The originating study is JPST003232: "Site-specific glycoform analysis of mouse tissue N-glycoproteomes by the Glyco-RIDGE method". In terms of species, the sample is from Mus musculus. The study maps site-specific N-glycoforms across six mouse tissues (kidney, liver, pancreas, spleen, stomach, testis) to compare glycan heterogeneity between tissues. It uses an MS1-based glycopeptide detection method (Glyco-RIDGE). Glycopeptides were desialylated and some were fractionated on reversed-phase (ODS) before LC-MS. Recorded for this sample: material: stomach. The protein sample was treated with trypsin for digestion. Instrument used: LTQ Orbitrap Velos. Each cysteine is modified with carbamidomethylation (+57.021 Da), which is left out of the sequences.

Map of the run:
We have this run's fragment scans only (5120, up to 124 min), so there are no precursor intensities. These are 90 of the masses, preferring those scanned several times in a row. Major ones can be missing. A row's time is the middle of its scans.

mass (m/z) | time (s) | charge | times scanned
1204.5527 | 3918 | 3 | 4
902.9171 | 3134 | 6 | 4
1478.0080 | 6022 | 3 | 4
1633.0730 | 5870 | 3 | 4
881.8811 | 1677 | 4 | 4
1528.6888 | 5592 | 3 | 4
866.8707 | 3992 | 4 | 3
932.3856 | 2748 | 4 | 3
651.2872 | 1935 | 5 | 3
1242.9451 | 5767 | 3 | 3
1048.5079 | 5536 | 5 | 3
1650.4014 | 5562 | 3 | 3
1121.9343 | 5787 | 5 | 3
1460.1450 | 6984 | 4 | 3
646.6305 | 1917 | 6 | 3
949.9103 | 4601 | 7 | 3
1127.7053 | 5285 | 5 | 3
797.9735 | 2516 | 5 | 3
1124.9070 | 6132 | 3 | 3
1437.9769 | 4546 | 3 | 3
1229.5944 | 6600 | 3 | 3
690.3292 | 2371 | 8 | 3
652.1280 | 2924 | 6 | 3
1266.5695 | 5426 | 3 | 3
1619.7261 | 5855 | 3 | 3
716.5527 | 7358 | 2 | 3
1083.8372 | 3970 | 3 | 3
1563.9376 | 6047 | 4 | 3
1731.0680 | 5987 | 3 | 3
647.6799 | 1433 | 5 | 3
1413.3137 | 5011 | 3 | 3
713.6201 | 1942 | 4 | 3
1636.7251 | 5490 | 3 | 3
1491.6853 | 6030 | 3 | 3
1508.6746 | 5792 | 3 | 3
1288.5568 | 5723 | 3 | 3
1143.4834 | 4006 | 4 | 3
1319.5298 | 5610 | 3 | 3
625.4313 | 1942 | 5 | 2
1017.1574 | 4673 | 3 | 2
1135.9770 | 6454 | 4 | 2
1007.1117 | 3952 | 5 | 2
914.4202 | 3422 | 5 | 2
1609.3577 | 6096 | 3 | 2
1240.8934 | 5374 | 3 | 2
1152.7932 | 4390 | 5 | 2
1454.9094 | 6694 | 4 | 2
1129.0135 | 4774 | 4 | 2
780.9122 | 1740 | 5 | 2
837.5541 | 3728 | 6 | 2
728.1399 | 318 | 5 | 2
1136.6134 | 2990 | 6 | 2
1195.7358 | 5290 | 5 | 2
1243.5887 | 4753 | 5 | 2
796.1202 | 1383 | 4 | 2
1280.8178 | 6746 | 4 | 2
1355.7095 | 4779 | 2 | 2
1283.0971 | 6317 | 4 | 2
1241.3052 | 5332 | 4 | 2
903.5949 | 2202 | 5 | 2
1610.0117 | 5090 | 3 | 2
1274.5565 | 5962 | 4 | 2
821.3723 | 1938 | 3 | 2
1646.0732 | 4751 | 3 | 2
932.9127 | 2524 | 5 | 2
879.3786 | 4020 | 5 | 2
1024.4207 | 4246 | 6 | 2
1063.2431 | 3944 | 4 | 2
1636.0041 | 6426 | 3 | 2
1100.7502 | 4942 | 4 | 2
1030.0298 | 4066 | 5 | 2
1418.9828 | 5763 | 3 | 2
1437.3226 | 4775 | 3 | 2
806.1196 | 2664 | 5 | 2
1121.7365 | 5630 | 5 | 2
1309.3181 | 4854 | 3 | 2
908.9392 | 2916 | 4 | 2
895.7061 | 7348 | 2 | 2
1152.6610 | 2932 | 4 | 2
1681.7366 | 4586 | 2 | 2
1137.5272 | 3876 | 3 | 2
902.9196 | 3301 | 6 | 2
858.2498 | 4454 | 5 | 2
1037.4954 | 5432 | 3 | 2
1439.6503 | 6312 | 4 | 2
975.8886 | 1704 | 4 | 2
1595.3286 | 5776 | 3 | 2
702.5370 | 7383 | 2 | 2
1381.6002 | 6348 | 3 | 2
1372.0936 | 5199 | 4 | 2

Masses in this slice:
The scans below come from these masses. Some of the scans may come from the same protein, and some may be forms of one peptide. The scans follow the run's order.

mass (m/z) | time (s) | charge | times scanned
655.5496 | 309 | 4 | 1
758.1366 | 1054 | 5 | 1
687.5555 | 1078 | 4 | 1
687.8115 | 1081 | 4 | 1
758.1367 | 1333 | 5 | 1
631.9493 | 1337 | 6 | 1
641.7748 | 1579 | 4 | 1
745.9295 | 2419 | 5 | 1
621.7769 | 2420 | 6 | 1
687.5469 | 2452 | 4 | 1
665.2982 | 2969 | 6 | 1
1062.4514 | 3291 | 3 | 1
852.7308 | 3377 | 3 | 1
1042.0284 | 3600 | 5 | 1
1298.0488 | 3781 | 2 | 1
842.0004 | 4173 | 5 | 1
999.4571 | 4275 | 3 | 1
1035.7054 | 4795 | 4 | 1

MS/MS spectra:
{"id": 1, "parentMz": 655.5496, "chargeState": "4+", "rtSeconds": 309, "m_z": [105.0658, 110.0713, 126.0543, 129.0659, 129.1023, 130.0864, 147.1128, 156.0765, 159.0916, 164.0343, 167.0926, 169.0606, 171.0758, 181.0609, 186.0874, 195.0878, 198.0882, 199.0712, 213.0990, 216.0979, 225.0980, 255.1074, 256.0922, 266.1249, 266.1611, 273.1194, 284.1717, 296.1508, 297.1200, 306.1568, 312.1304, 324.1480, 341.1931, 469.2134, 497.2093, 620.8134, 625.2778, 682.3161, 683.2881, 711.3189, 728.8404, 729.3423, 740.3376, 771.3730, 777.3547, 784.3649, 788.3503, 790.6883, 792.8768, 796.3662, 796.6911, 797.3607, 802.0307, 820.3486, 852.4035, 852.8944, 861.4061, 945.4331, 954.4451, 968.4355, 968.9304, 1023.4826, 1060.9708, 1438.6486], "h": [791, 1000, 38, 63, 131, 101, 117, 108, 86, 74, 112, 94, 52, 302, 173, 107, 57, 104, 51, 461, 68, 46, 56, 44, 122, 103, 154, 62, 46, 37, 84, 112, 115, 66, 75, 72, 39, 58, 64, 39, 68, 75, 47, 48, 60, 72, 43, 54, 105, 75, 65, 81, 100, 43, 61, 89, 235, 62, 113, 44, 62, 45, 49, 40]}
Candidate: SQGQSSHWHQTDRQGQSSQQGHK
Match confidence: 99%
Lower-ranked matches: none found
From: Repetin (Rptn, P97347)
Annotation: 110.07 (immonium H), 129.10 (y1-H2O), 130.09 (y1-NH3), 147.11 (y1), 159.09 (immonium W), 167.09 (internal-GH-CO), 186.09 (internal-QG), 195.09 (internal-GH), 198.09 (b2-H2O), 199.07 (b2-NH3), 216.10 (b2), 225.10 (internal-SH), 255.11 (b3-H2O), 256.09 (b3-NH3), 266.12 (internal-HQ), 266.16 (y2-H2O), 273.12 (b3), 284.17 (y2), 296.15 (internal-HW-CO), 312.13 (internal-SSH), 324.15 (internal-HW), 341.19 (y3), 620.81 (y11++), 682.32 (y17+++), 728.84 (y13++), 729.34 (y13++ iso1), 740.34 (y19+++), 771.37 (y7), 784.36 (y14-NH3++), 792.88 (y14++), 802.03 (y21+++), 852.40 (y15-H2O++), 852.89 (y15-NH3++), 861.41 (y15++), 945.43 (y16-H2O++), 954.45 (y16++)

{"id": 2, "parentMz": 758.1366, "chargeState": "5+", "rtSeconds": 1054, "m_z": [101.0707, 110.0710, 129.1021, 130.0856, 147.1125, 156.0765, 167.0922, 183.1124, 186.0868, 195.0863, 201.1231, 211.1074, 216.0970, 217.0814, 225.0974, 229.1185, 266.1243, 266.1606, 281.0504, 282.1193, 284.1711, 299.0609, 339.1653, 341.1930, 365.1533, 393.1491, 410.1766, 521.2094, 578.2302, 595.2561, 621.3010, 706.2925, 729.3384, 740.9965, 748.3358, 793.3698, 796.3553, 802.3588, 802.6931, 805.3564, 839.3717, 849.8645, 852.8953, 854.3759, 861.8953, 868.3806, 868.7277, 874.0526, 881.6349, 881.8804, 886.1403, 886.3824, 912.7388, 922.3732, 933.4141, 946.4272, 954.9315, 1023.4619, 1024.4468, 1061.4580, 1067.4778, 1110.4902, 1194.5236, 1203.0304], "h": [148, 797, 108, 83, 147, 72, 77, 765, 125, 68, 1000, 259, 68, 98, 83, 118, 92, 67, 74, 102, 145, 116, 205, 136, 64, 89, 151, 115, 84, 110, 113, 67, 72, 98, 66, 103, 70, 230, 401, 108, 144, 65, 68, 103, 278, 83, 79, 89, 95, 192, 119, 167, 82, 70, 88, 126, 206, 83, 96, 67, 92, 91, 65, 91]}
Candidate: EVQGSHQGQTDSQGQSSHWHQTDRQ(deam)GQSSQQGHK
Match confidence: 25%
Lower-ranked matches: EVQGSHQGQTDSQGQSSHWHQTDRQGQSSQQ(deam)GHK (confidence 20%); EVQGSHQGQTDSQGQSSHWHQTDRQGQSSQ(deam)QGHK (confidence 20%); EVQGSHQGQTDSQGQSSHWHQTDRQGQ(deam)SSQQGHK (confidence 20%); something else (confidence 15%)
The doubt is over which residue is modified.
From: Repetin (Rptn, P97347)
Annotation for the first candidate: 101.07 (immonium Q), 110.07 (immonium H), 129.10 (y1-H2O), 130.09 (y1-NH3), 147.11 (y1), 167.09 (internal-GH-CO), 186.09 (internal-QG), 195.09 (internal-GH), 201.12 (a2), 211.11 (b2-H2O), 216.10 (internal-SQ), 217.08 (internal-TD), 225.10 (internal-SH), 229.12 (b2), 266.12 (internal-HQ), 266.16 (y2-H2O), 282.12 (internal-GSH), 284.17 (y2), 339.17 (b3-H2O), 341.19 (y3), 410.18 (internal-QGSH), 621.30 (y11++), 729.34 (y13++), 748.34 (b7-H2O), 793.37 (y14++), 802.36 (y21+++), 802.69 (y21+++ iso1), 805.36 (b8-H2O), 852.90 (y15-H2O++), 861.90 (y15++), 874.05 (y23+++), 933.41 (b9-H2O), 946.43 (y16-NH3++), 954.93 (y16++), 1023.46 (y17++), 1067.48 (y10-H2O), 1110.49 (y19++), 1194.52 (y21-NH3++), 1203.03 (y21++)

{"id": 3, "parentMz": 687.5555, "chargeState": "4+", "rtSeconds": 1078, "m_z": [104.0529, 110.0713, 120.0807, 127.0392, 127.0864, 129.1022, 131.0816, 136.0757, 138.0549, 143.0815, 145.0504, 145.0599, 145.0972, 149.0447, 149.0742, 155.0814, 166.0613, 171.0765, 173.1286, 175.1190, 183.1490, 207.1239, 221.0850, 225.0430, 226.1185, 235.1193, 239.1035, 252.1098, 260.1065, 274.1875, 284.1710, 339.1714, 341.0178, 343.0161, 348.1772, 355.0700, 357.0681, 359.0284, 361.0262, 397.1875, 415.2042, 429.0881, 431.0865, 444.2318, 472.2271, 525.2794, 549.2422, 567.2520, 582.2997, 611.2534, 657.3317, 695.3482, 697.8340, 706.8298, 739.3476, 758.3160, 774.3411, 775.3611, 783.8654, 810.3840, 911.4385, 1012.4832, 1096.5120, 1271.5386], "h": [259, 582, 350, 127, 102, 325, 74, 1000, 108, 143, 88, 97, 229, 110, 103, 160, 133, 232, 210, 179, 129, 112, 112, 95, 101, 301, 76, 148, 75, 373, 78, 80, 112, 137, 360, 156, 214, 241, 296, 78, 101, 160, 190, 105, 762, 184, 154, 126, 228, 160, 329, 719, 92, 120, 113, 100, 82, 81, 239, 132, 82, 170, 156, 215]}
Candidate: GTGSRGGSGGSGGSGGGNKPECNNPGNDVR via the M+1 peak
Match confidence: 60%
Lower-ranked matches: something else (confidence 40%)
From: Isoform 2 of Dermokine (Dmkn, Q6P253-2) (or a close relative), if the peptide is right
Annotation: 131.08 (a2), 175.12 (y1), 274.19 (y2), 657.33 (y6), 1271.54 (y11)

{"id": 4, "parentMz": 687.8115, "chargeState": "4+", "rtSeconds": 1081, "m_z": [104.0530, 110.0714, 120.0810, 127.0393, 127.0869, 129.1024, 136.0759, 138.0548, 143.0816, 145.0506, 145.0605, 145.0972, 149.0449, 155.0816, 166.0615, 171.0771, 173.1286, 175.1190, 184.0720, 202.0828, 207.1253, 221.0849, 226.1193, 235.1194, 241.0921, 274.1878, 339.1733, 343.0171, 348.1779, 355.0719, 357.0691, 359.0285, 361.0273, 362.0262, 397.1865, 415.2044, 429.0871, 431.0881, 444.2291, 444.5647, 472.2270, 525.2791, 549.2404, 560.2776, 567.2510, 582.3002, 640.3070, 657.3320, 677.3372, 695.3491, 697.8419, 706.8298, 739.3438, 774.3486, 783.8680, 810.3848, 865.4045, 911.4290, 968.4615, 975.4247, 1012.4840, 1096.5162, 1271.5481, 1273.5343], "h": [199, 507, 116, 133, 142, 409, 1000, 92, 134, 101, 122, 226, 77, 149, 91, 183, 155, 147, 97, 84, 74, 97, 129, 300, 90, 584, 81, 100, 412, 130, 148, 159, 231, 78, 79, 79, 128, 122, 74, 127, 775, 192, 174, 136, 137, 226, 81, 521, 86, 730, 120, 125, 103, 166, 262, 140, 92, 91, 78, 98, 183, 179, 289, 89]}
Candidate: GTGSRGGSGGSGGSGGGNKPECNNPGNDVR via the M+2 peak
Match confidence: 55%
Lower-ranked matches: something else (confidence 45%)
From: Isoform 2 of Dermokine (Dmkn, Q6P253-2) (or a close relative), if the peptide is right
Annotation: 175.12 (y1), 274.19 (y2), 560.28 (y5), 640.31 (y6-NH3), 657.33 (y6), 774.35 (b10), 975.42 (b13), 1271.55 (y11)

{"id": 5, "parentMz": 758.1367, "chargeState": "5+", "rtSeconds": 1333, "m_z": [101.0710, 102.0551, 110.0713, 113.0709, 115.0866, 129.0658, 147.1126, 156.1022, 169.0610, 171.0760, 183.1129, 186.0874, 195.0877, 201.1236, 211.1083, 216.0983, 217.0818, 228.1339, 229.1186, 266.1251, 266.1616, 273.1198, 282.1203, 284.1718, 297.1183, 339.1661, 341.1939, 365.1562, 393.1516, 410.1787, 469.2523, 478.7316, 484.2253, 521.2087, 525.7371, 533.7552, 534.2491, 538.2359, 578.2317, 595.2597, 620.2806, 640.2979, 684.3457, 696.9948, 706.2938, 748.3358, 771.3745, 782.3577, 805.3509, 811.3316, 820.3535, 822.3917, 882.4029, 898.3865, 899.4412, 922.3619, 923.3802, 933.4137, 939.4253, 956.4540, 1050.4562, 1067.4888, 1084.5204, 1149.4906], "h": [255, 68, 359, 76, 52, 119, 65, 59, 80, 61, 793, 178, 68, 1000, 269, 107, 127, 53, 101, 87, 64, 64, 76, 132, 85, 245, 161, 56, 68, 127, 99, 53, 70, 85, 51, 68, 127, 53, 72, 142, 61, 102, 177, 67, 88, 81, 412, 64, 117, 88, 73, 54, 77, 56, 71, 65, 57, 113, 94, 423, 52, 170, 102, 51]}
Against scan 1, the neutral mass is about 1167.48 Da heavier. Recurring here: that scan's y1, y2, y3 and y7.
Candidate: EVQGSHQGQTDSQGQSSHWHQTDR(cit)QGQSSQQGHK
Match confidence: 90%
Lower-ranked matches: none found
From: Repetin (Rptn, P97347)
Annotation: 101.07 (immonium Q), 102.06 (a1), 110.07 (immonium H), 147.11 (y1), 186.09 (internal-QG), 195.09 (internal-GH), 201.12 (a2), 211.11 (b2-H2O), 216.10 (internal-SQ), 217.08 (internal-TD), 228.13 (internal-VQ), 229.12 (b2), 266.13 (internal-HQ), 266.16 (y2-H2O), 273.12 (internal-DR(cit)), 282.12 (internal-GSH), 284.17 (y2), 339.17 (b3-H2O), 341.19 (y3), 410.18 (internal-QGSH), 469.25 (y4), 478.73 (y9++), 533.76 (y10-H2O++), 534.25 (y10-NH3++), 620.28 (b6-H2O), 684.35 (y6), 748.34 (b7-H2O), 771.37 (y7), 805.35 (b8-H2O), 882.40 (y8-NH3), 899.44 (y8), 933.41 (b9-H2O), 939.43 (y9-NH3), 956.45 (y9), 1050.46 (y28+++), 1067.49 (y10-NH3), 1084.52 (y10), 1149.49 (b31+++)

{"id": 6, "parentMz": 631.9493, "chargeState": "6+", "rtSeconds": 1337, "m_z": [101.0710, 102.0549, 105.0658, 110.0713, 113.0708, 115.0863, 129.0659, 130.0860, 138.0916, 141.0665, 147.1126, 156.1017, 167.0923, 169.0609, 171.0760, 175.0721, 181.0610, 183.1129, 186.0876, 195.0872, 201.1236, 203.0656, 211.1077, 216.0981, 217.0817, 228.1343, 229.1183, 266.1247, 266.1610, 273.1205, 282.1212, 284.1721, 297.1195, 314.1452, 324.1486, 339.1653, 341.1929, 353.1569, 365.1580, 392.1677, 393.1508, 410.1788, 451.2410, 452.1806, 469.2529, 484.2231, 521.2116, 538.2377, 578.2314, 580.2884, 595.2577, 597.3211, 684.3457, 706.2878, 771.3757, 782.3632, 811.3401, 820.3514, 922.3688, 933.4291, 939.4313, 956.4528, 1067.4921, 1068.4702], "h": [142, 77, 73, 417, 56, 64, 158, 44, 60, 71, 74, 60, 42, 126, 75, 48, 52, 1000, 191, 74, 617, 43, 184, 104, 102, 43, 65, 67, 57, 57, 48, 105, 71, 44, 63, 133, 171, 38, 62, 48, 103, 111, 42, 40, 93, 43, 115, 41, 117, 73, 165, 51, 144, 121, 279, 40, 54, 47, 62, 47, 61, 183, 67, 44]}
Candidate: EVQGSHQGQTDSQGQSSHWHQTDRQ(deam)GQSSQQGHK
Match confidence: 15%
Lower-ranked matches: EVQGSHQGQTDSQ(deam)GQSSHWHQTDRQGQSSQQGHK (confidence 15%); EVQGSHQGQTDSQGQ(deam)SSHWHQTDRQGQSSQQGHK (confidence 15%); EVQGSHQGQTDSQGQSSHWHQ(deam)TDRQGQSSQQGHK (confidence 10%); something else (confidence 45%)
From: Repetin (Rptn, P97347), if the peptide is right
Annotation for the first candidate: 101.07 (immonium Q), 102.05 (a1), 110.07 (immonium H), 130.09 (y1-NH3), 147.11 (y1), 167.09 (internal-GH-CO), 175.07 (internal-SS), 186.09 (internal-QG), 195.09 (internal-GH), 201.12 (a2), 203.07 (internal-DS), 211.11 (b2-H2O), 216.10 (internal-SQ), 217.08 (internal-TD), 228.13 (internal-VQ), 229.12 (b2), 266.12 (internal-HQ), 266.16 (y2-H2O), 273.12 (internal-QGS), 282.12 (internal-GSH), 284.17 (y2), 314.15 (internal-QGQ), 324.15 (internal-HW), 339.17 (b3-H2O), 341.19 (y3), 353.16 (internal-SHQ), 410.18 (internal-QGSH), 451.24 (y4-H2O), 469.25 (y4), 580.29 (y5-NH3), 684.35 (y6), 771.38 (y7), 933.43 (b9-H2O), 939.43 (y9-NH3), 956.45 (y9), 1067.49 (y10-H2O), 1068.47 (y10-NH3)

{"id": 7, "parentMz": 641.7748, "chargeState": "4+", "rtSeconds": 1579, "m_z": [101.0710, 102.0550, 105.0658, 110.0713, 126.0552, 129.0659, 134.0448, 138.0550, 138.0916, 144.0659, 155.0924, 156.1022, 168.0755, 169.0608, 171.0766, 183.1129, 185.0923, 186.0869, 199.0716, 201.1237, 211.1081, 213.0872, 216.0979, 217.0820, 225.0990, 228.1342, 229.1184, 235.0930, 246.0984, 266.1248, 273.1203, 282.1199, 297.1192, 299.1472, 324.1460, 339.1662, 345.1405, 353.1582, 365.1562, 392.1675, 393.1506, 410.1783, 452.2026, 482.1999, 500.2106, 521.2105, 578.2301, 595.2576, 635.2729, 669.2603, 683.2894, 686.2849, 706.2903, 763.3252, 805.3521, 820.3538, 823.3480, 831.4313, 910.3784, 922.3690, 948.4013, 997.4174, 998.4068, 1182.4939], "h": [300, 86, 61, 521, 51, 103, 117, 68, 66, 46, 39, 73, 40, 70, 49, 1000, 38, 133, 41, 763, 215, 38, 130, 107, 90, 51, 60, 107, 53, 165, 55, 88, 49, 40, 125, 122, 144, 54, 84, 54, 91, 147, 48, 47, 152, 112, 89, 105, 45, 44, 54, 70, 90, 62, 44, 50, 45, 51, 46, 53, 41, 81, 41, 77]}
Candidate: EVQGSHQGQTDSQGQSSHWHQTD
Match confidence: 90%
Lower-ranked matches: none found
From: Repetin (Rptn, P97347)
Annotation: 101.07 (immonium Q), 102.06 (a1), 110.07 (immonium H), 134.04 (y1), 186.09 (internal-QG), 201.12 (a2), 211.11 (b2-H2O), 216.10 (internal-SQ), 217.08 (y2-H2O), 225.10 (internal-SH), 228.13 (internal-VQ), 229.12 (b2), 235.09 (y2), 266.12 (internal-HQ), 273.12 (internal-QGS), 282.12 (internal-GSH), 324.15 (internal-HW), 339.17 (b3-H2O), 345.14 (y3-H2O), 353.16 (internal-SHQ), 410.18 (internal-QGSH), 452.20 (internal-WHQ), 482.20 (y4-H2O), 500.21 (y4), 669.26 (y5-NH3), 683.29 (b13-NH3++), 686.28 (y5), 805.35 (b8-H2O), 823.35 (y6), 910.38 (y7), 997.42 (y8), 1182.49 (y10)

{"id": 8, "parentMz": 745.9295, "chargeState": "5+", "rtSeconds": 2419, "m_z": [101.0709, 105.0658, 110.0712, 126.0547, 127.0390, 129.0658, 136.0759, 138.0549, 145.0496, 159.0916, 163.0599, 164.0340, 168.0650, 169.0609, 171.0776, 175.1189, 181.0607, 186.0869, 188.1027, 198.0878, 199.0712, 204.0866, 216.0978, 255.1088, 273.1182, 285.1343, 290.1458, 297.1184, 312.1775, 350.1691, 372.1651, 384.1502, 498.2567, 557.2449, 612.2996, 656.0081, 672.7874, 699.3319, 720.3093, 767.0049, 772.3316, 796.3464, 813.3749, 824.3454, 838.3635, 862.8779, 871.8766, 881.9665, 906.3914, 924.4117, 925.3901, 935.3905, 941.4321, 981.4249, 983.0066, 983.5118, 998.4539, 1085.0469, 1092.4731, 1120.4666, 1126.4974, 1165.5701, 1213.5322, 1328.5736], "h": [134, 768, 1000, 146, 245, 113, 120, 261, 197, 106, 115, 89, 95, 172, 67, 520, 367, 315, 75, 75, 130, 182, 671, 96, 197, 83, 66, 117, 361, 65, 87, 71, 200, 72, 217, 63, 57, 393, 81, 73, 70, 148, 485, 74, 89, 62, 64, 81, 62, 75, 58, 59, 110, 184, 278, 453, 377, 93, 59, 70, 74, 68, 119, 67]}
Candidate: SQGQSFHYGQTGGHSLSSHQGQTDSQGQNSNWHR
Match confidence: 99%
Lower-ranked matches: none found
From: Repetin (Rptn, P97347)
Annotation: 101.07 (immonium Q), 110.07 (immonium H), 136.08 (immonium Y), 159.09 (immonium W), 175.12 (y1), 186.09 (internal-QG), 188.10 (a2), 198.09 (b2-H2O), 199.07 (b2-NH3), 216.10 (b2), 255.11 (b3-H2O), 273.12 (b3), 285.13 (internal-FH), 312.18 (y2), 350.17 (y5++), 372.17 (internal-SFH), 384.15 (b4-NH3), 498.26 (y3), 612.30 (y4), 699.33 (y5), 772.33 (b7), 796.35 (y6-NH3), 813.37 (y6), 838.36 (b24+++), 862.88 (y15-H2O++), 871.88 (y15++), 924.41 (y7-NH3), 935.39 (b8), 941.43 (y7), 981.42 (y8-NH3), 998.45 (y8), 1213.53 (y10), 1328.57 (y11)

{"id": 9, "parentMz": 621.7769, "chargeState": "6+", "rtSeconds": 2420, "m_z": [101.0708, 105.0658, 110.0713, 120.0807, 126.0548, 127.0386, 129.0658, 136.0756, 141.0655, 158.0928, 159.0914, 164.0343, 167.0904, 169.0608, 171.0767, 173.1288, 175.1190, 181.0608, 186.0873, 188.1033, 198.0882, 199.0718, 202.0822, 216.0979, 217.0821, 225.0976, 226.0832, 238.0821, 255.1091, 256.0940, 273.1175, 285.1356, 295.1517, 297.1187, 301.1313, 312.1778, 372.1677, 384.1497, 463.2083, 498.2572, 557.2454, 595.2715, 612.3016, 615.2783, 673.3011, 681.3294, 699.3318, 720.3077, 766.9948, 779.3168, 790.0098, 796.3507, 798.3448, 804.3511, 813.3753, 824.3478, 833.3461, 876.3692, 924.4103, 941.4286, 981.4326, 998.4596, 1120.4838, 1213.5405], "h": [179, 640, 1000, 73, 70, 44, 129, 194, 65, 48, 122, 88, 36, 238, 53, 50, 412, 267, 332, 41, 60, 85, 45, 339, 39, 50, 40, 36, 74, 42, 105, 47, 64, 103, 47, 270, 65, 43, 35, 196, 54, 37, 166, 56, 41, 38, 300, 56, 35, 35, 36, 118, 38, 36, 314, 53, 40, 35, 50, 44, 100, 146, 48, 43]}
The same neutral mass as scan 8, at another charge and at about the same time. The peaks in common include that scan's y2, y3, y4, y5, y6, y7, y8 and y10.
Candidate: SQGQSFHYGQTGGHSLSSHQGQTDSQGQNSNWHR
Match confidence: 90%
Lower-ranked matches: none found
From: Repetin (Rptn, P97347)
Annotation: 101.07 (immonium Q), 110.07 (immonium H), 120.08 (immonium F), 136.08 (immonium Y), 158.09 (y1-NH3), 159.09 (immonium W), 175.12 (y1), 186.09 (internal-QG), 188.10 (a2), 198.09 (b2-H2O), 199.07 (b2-NH3), 202.08 (internal-NS), 216.10 (b2), 217.08 (internal-TD), 225.10 (internal-HS), 255.11 (b3-H2O), 256.09 (b3-NH3), 273.12 (b3), 285.14 (internal-FH), 295.15 (y2-NH3), 301.13 (internal-HY), 312.18 (y2), 372.17 (internal-SFH), 384.15 (b4-NH3), 498.26 (y3), 595.27 (y4-NH3), 612.30 (y4), 699.33 (y5), 796.35 (y6-NH3), 813.38 (y6), 924.41 (y7-NH3), 941.43 (y7), 981.43 (y8-NH3), 998.46 (y8), 1120.48 (b10), 1213.54 (y10)

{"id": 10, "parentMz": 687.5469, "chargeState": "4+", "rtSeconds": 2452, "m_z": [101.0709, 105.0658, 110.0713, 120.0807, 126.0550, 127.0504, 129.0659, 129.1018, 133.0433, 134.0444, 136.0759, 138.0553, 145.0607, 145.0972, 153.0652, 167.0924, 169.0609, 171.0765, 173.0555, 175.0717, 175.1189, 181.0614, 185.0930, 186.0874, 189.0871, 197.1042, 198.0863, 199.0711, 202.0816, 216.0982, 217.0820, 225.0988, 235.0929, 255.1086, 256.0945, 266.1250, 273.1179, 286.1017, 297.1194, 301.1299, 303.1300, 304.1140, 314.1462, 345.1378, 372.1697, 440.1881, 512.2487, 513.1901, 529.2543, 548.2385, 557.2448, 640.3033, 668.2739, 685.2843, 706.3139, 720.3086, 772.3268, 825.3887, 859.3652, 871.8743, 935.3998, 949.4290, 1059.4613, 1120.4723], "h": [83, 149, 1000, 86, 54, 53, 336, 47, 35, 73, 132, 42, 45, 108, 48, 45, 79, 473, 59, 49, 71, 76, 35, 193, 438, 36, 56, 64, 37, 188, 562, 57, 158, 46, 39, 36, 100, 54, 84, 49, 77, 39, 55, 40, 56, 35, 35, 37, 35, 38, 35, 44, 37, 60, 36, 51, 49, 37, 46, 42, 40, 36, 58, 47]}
Candidate: TDSQGQSFHYGQTGGHSLSSHQGQTD
Match confidence: 90%
Lower-ranked matches: none found
From: Repetin (Rptn, P97347)
Annotation: 101.07 (immonium Q), 110.07 (immonium H), 120.08 (immonium F), 134.04 (y1), 136.08 (immonium Y), 175.07 (internal-SS), 186.09 (internal-QG), 189.09 (a2), 197.10 (internal-HS-CO), 198.09 (internal-SQ-H2O), 199.07 (b2-H2O), 216.10 (internal-SQ), 217.08 (b2), 225.10 (internal-HS), 235.09 (y2), 255.11 (internal-SQG-H2O), 266.13 (internal-HQ), 273.12 (internal-SQG), 286.10 (b3-H2O), 301.13 (internal-HY), 304.11 (b3), 314.15 (internal-QGQ), 345.14 (y3-H2O), 372.17 (internal-SFH), 440.19 (internal-SSHQ), 548.24 (y5), 668.27 (y6-NH3), 685.28 (y6), 706.31 (y14++), 772.33 (y7), 859.37 (y8), 871.87 (y17-NH3++), 1059.46 (y10)

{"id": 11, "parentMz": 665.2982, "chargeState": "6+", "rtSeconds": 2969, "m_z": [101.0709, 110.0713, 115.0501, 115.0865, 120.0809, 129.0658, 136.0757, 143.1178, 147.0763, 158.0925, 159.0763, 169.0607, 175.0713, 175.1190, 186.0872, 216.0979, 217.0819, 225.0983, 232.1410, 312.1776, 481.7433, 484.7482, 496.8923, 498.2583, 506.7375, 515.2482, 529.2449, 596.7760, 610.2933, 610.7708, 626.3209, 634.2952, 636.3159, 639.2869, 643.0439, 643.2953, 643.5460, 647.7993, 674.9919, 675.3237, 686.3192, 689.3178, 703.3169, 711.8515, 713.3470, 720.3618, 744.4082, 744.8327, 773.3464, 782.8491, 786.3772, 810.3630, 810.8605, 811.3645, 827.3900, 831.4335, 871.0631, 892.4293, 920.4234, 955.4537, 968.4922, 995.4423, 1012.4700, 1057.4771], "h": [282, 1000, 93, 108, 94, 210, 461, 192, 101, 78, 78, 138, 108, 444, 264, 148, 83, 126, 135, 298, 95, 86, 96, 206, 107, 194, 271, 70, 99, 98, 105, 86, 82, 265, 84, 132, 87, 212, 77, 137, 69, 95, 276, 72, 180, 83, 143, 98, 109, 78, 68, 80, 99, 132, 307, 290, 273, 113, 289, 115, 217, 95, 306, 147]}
Candidate: TDRQGQSFHYGQTGGQGLSSHQ(deam)GQTDSQGQNSQWHR
Match confidence: 20%
Lower-ranked matches: TDRQGQSFHYGQTGGQGLSSHQGQTDSQ(deam)GQNSQWHR (confidence 20%); TDRQGQSFHYGQTGGQ(deam)GLSSHQGQTDSQGQNSQWHR (confidence 20%); TDRQGQSFHYGQTGGQGLSSHQGQ(deam)TDSQGQNSQWHR (confidence 20%); something else (confidence 20%)
From: Repetin (Rptn, P97347), if the peptide is right
Annotation for the first candidate: 101.07 (immonium Q), 110.07 (immonium H), 115.05 (internal-GG), 120.08 (immonium F), 136.08 (immonium Y), 147.08 (internal-SS-CO), 158.09 (y1-NH3), 159.08 (internal-TG), 175.07 (internal-SS), 175.12 (y1), 186.09 (internal-QG), 216.10 (internal-QS), 217.08 (b2), 225.10 (internal-SH), 312.18 (y2), 498.26 (y3), 506.74 (y8++), 529.24 (b9++), 610.77 (b10++), 626.32 (y4), 639.29 (b11++), 686.32 (b6), 703.32 (b12++), 713.35 (y5), 744.83 (b13-H2O++), 773.35 (b7), 810.36 (y6-NH3), 810.86 (b15++), 811.36 (b15++ iso1), 827.39 (y6), 892.43 (a8), 920.42 (b8), 955.45 (y7), 995.44 (y8-NH3), 1012.47 (y8), 1057.48 (b9)

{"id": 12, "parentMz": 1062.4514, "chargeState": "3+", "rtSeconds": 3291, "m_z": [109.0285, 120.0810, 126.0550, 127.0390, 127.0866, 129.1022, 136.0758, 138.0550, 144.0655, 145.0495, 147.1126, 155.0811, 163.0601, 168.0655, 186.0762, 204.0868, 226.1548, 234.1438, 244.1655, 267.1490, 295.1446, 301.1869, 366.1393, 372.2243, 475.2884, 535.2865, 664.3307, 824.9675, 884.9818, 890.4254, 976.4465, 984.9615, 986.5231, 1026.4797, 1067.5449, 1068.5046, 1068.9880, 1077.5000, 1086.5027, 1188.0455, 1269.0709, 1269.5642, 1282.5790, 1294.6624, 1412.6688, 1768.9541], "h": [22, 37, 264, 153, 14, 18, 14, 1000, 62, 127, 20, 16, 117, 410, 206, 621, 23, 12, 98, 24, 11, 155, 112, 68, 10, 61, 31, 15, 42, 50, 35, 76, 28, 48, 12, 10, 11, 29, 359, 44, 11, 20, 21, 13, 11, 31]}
Candidate: FFQNGN(HexNAc2Hex5)RTNPEEYAGPK
Match confidence: 90%
Lower-ranked matches: none found
From: Protein disulfide-isomerase A2 (Pdia2, D3Z6P0)
Annotation: 120.08 (immonium F), 127.09 (internal-GP-CO), 129.10 (y1-H2O), 136.08 (immonium Y), 138.06 (HexNAc fragment), 144.07 (HexNAc fragment), 147.11 (y1), 155.08 (internal-GP), 168.07 (HexNAc-2H2O), 186.08 (HexNAc-H2O), 204.09 (HexNAc), 226.15 (y2-H2O), 244.17 (y2), 267.15 (a2), 295.14 (b2), 301.19 (y3), 366.14 (HexHexNAc), 372.22 (y4), 535.29 (y5), 664.33 (y6), 890.43 (y8), 984.96 (Y0++), 1086.50 (Y1++), 1188.05 (Y2++), 1269.07 (Y3++), 1269.56 (Y3++ iso1)

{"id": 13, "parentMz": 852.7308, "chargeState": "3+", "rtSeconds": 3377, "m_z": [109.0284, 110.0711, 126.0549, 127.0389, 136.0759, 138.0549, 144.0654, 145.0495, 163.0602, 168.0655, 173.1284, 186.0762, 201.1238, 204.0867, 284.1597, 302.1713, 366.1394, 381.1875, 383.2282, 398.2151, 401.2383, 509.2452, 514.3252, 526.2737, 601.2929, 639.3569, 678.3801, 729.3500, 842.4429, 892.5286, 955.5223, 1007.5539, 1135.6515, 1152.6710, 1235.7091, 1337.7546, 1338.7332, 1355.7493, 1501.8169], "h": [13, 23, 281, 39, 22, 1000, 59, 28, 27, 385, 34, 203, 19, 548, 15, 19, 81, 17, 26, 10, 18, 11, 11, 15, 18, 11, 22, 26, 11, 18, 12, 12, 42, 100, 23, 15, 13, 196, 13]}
Candidate: SITVLLGAHN(HexNAc3Hex4Fuc1)K
Match confidence: 90%
Lower-ranked matches: none found
From: Chymase (Cma1, P21844)
Annotation: 110.07 (immonium H), 138.05 (HexNAc fragment), 144.07 (HexNAc fragment), 168.07 (HexNAc-2H2O), 173.13 (a2), 186.08 (HexNAc-H2O), 201.12 (b2), 204.09 (HexNAc), 284.16 (b3-H2O), 302.17 (b3), 366.14 (HexHexNAc), 381.19 (y3-NH3), 383.23 (b4-H2O), 398.22 (y3), 401.24 (b4), 509.25 (y5-NH3), 514.33 (b5), 526.27 (y5), 639.36 (y6), 678.38 (Y1++), 892.53 (b9), 1152.67 (Y0), 1355.75 (Y1), 1501.82 (Y1+Fuc)

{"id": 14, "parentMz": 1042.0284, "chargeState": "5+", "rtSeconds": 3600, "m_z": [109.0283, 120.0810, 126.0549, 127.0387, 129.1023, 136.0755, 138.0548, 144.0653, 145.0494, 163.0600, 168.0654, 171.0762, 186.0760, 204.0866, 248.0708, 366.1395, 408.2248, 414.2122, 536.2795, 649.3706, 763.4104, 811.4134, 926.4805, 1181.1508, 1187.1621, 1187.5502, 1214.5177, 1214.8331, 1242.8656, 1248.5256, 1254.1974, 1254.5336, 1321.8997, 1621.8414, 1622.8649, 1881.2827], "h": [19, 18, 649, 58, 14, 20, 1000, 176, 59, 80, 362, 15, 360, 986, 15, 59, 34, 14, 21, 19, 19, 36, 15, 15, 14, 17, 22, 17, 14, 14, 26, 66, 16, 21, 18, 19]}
Candidate: SCQDINECEHRNHTCTSLQTCYNLQGGFK, glycosylated (about 1648 Da of glycan, composition uncertain), taking the precursor as the M+1 isotope peak
Match confidence: 90%
Lower-ranked matches: none found
From: Fibulin-5 (Fbln5, Q9WVH9)
Annotation: 120.08 (immonium F), 129.10 (y1-H2O), 136.08 (immonium Y), 138.05 (HexNAc fragment), 144.07 (HexNAc fragment), 168.07 (HexNAc-2H2O), 186.08 (HexNAc-H2O), 204.09 (HexNAc), 248.07 (b2), 366.14 (HexHexNAc), 408.22 (y4), 536.28 (y5), 649.37 (y6), 763.41 (y7), 926.48 (y8), 1187.55 (y10), 1254.20 (Y1+++), 1254.53 (Y1+++ iso1), 1321.90 (Y2+++)

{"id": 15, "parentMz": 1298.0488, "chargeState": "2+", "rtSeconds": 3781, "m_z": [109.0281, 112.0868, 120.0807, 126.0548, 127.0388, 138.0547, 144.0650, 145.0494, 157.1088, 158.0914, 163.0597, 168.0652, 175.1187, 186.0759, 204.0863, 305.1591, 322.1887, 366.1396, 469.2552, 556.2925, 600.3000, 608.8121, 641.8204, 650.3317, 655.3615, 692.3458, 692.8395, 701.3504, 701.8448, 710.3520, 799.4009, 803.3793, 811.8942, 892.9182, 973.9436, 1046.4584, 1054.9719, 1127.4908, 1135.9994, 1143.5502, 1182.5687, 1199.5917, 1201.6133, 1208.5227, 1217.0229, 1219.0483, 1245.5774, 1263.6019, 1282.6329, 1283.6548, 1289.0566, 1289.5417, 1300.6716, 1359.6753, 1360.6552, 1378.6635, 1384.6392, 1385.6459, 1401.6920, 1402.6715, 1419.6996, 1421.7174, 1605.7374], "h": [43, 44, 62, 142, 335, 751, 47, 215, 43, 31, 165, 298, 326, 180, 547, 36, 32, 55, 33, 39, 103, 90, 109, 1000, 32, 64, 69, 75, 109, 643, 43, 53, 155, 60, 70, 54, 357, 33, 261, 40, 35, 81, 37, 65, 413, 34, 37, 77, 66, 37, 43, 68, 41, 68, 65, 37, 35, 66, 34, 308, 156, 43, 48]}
Candidate: RFN(HexNAc2Hex6)GSVSFFR
Match confidence: 90%
Lower-ranked matches: none found
From: Microfibril-associated glycoprotein 4 (Mfap4, Q9D1H9)
Annotation: 112.09 (immonium R-NH3), 120.08 (immonium F), 138.05 (HexNAc fragment), 144.07 (HexNAc fragment), 157.11 (y1-H2O), 158.09 (y1-NH3), 168.07 (HexNAc-2H2O), 175.12 (y1), 186.08 (HexNAc-H2O), 204.09 (HexNAc), 305.16 (y2-NH3), 322.19 (y2), 366.14 (HexHexNAc), 469.26 (y3), 556.29 (y4), 608.81 (Y0++), 655.36 (y5), 710.35 (Y1++), 799.40 (y7), 811.89 (Y2++), 892.92 (Y3++), 973.94 (Y4++), 1054.97 (Y5++), 1419.70 (Y1)

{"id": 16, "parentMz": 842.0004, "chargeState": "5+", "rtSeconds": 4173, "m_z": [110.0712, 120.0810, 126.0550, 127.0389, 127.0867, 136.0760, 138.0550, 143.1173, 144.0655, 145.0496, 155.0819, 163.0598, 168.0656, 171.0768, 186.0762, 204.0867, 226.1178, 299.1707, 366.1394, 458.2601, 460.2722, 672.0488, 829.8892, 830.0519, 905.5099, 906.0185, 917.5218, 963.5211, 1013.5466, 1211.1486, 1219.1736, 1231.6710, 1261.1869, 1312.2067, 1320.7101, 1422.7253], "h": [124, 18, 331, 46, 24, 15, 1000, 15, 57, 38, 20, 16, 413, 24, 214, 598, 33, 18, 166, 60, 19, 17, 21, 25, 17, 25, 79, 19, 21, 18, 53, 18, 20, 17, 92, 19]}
Candidate: ALNLTDGSALLHWKPPHKPVDK with an N-glycan of about 1769 Da, composition not settled
Match confidence: 90%
Lower-ranked matches: none found
From: Tenascin XB (Tnxb, A0A5F8MPH8)
Annotation: 110.07 (immonium H), 138.06 (HexNAc fragment), 144.07 (HexNAc fragment), 168.07 (HexNAc-2H2O), 186.08 (HexNAc-H2O), 204.09 (HexNAc), 299.17 (b3), 366.14 (HexHexNAc), 458.26 (y4), 905.51 (y16++), 906.02 (y16++ iso1), 917.52 (y8), 1013.55 (y18++), 1219.17 (Y0++), 1320.71 (Y1++)

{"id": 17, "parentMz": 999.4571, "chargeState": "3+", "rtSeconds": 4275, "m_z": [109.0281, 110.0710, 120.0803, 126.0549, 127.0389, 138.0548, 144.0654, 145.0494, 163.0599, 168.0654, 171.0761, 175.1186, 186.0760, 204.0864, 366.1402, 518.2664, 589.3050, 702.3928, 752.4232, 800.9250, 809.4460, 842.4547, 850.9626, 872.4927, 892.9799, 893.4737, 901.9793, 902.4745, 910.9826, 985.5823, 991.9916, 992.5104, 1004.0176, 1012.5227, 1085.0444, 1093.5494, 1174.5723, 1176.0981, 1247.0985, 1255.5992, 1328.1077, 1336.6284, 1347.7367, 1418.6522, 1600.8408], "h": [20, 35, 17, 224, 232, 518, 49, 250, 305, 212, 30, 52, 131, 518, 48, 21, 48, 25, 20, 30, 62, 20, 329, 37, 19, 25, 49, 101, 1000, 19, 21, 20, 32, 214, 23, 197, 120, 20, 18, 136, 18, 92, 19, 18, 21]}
Candidate: N(HexNAc2Hex6)RTNFLGLLATNQR
Match confidence: 90%
Lower-ranked matches: none found
From: Eosinophil peroxidase (Epx, P49290)
Annotation: 120.08 (immonium F), 138.05 (HexNAc fragment), 144.07 (HexNAc fragment), 168.07 (HexNAc-2H2O), 175.12 (y1), 186.08 (HexNAc-H2O), 204.09 (HexNAc), 366.14 (HexHexNAc), 518.27 (y4), 589.31 (y5), 702.39 (y6), 752.42 (y13++), 809.45 (Y0++), 872.49 (y8), 910.98 (Y1++), 985.58 (y9), 1012.52 (Y2++), 1093.55 (Y3++), 1174.57 (Y4++), 1255.60 (Y5++), 1347.74 (y12)

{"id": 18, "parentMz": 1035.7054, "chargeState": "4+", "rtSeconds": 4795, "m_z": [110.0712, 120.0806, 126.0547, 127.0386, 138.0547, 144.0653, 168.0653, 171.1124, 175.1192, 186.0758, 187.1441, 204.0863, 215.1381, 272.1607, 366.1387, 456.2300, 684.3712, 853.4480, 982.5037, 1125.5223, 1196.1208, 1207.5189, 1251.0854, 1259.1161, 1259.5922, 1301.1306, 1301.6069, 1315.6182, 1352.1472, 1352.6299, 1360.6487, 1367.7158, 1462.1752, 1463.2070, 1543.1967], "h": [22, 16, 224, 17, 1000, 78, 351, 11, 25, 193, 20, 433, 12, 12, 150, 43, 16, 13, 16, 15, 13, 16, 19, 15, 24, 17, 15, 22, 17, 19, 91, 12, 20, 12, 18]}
Candidate: TLGISPFHEFADVVFTAN(HexNAc4Hex5)DSGHR
Match confidence: 90%
Lower-ranked matches: none found
From: Transthyretin (Ttr, P07309)
Annotation: 110.07 (immonium H), 120.08 (immonium F), 138.05 (HexNAc fragment), 144.07 (HexNAc fragment), 168.07 (HexNAc-2H2O), 171.11 (internal-LG), 175.12 (y1), 186.08 (HexNAc-H2O), 187.14 (a2), 204.09 (HexNAc), 215.14 (b2), 272.16 (b3), 366.14 (HexHexNAc), 456.23 (y4), 853.45 (b8), 982.50 (b9), 1259.12 (Y0++), 1315.62 (b12), 1360.65 (Y1++), 1462.18 (Y2++), 1543.20 (Y3++)

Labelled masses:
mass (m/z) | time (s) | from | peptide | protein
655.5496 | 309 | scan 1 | SQGQSSHWHQTDRQGQSSQQGHK | Rptn
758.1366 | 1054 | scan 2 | EVQGSHQGQTDSQGQSSHWHQTDRQ(deam)GQSSQQGHK (site uncertain) | Rptn
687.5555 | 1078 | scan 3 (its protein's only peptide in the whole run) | GTGSRGGSGGSGGSGGGNKPECNNPGNDVR via the M+1 peak (uncertain) | Dmkn (or a close relative), if the peptide is right (rests on one peptide)
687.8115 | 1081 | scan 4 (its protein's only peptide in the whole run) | GTGSRGGSGGSGGSGGGNKPECNNPGNDVR via the M+2 peak (uncertain) | Dmkn (or a close relative), if the peptide is right (rests on one peptide)
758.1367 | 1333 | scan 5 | EVQGSHQGQTDSQGQSSHWHQTDR(cit)QGQSSQQGHK | Rptn
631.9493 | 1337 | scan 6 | EVQGSHQGQTDSQGQSSHWHQTDRQ(deam)GQSSQQGHK (only a guess) | Rptn, if the peptide is right
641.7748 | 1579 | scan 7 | EVQGSHQGQTDSQGQSSHWHQTD | Rptn
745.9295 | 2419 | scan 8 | SQGQSFHYGQTGGHSLSSHQGQTDSQGQNSNWHR | Rptn
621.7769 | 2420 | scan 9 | SQGQSFHYGQTGGHSLSSHQGQTDSQGQNSNWHR | Rptn
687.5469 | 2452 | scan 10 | TDSQGQSFHYGQTGGHSLSSHQGQTD | Rptn
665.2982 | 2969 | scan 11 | TDRQGQSFHYGQTGGQGLSSHQ(deam)GQTDSQGQNSQWHR (only a guess) | Rptn, if the peptide is right
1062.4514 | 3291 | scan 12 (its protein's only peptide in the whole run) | FFQNGN(HexNAc2Hex5)RTNPEEYAGPK | Pdia2 (rests on one peptide)
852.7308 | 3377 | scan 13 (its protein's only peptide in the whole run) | SITVLLGAHN(HexNAc3Hex4Fuc1)K | Cma1 (rests on one peptide)
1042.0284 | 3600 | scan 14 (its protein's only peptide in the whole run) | SCQDINECEHRNHTCTSLQTCYNLQGGFK with an N-glycan of about 1648 Da, composition not settled, taking the precursor as the M+1 isotope peak | Fbln5 (rests on one peptide)
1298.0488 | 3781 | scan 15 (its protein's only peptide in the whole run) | RFN(HexNAc2Hex6)GSVSFFR | Mfap4 (rests on one peptide)
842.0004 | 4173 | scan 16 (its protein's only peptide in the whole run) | ALNLTDGSALLHWKPPHKPVDK plus an N-glycan near 1769 Da; its composition is open | Tnxb (rests on one peptide)
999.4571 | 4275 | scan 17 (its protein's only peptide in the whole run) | N(HexNAc2Hex6)RTNFLGLLATNQR | Epx (rests on one peptide)
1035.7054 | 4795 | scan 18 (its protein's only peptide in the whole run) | TLGISPFHEFADVVFTAN(HexNAc4Hex5)DSGHR | Ttr (rests on one peptide)

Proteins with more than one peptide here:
- Scans 1, 2, 5, 7, 8, 9 and 10: 5 peptides of Repetin (Rptn, P97347). These scans cover residues 490-525 and 613-646 of its 1118 residues. Scans 6 and 11 may belong here too.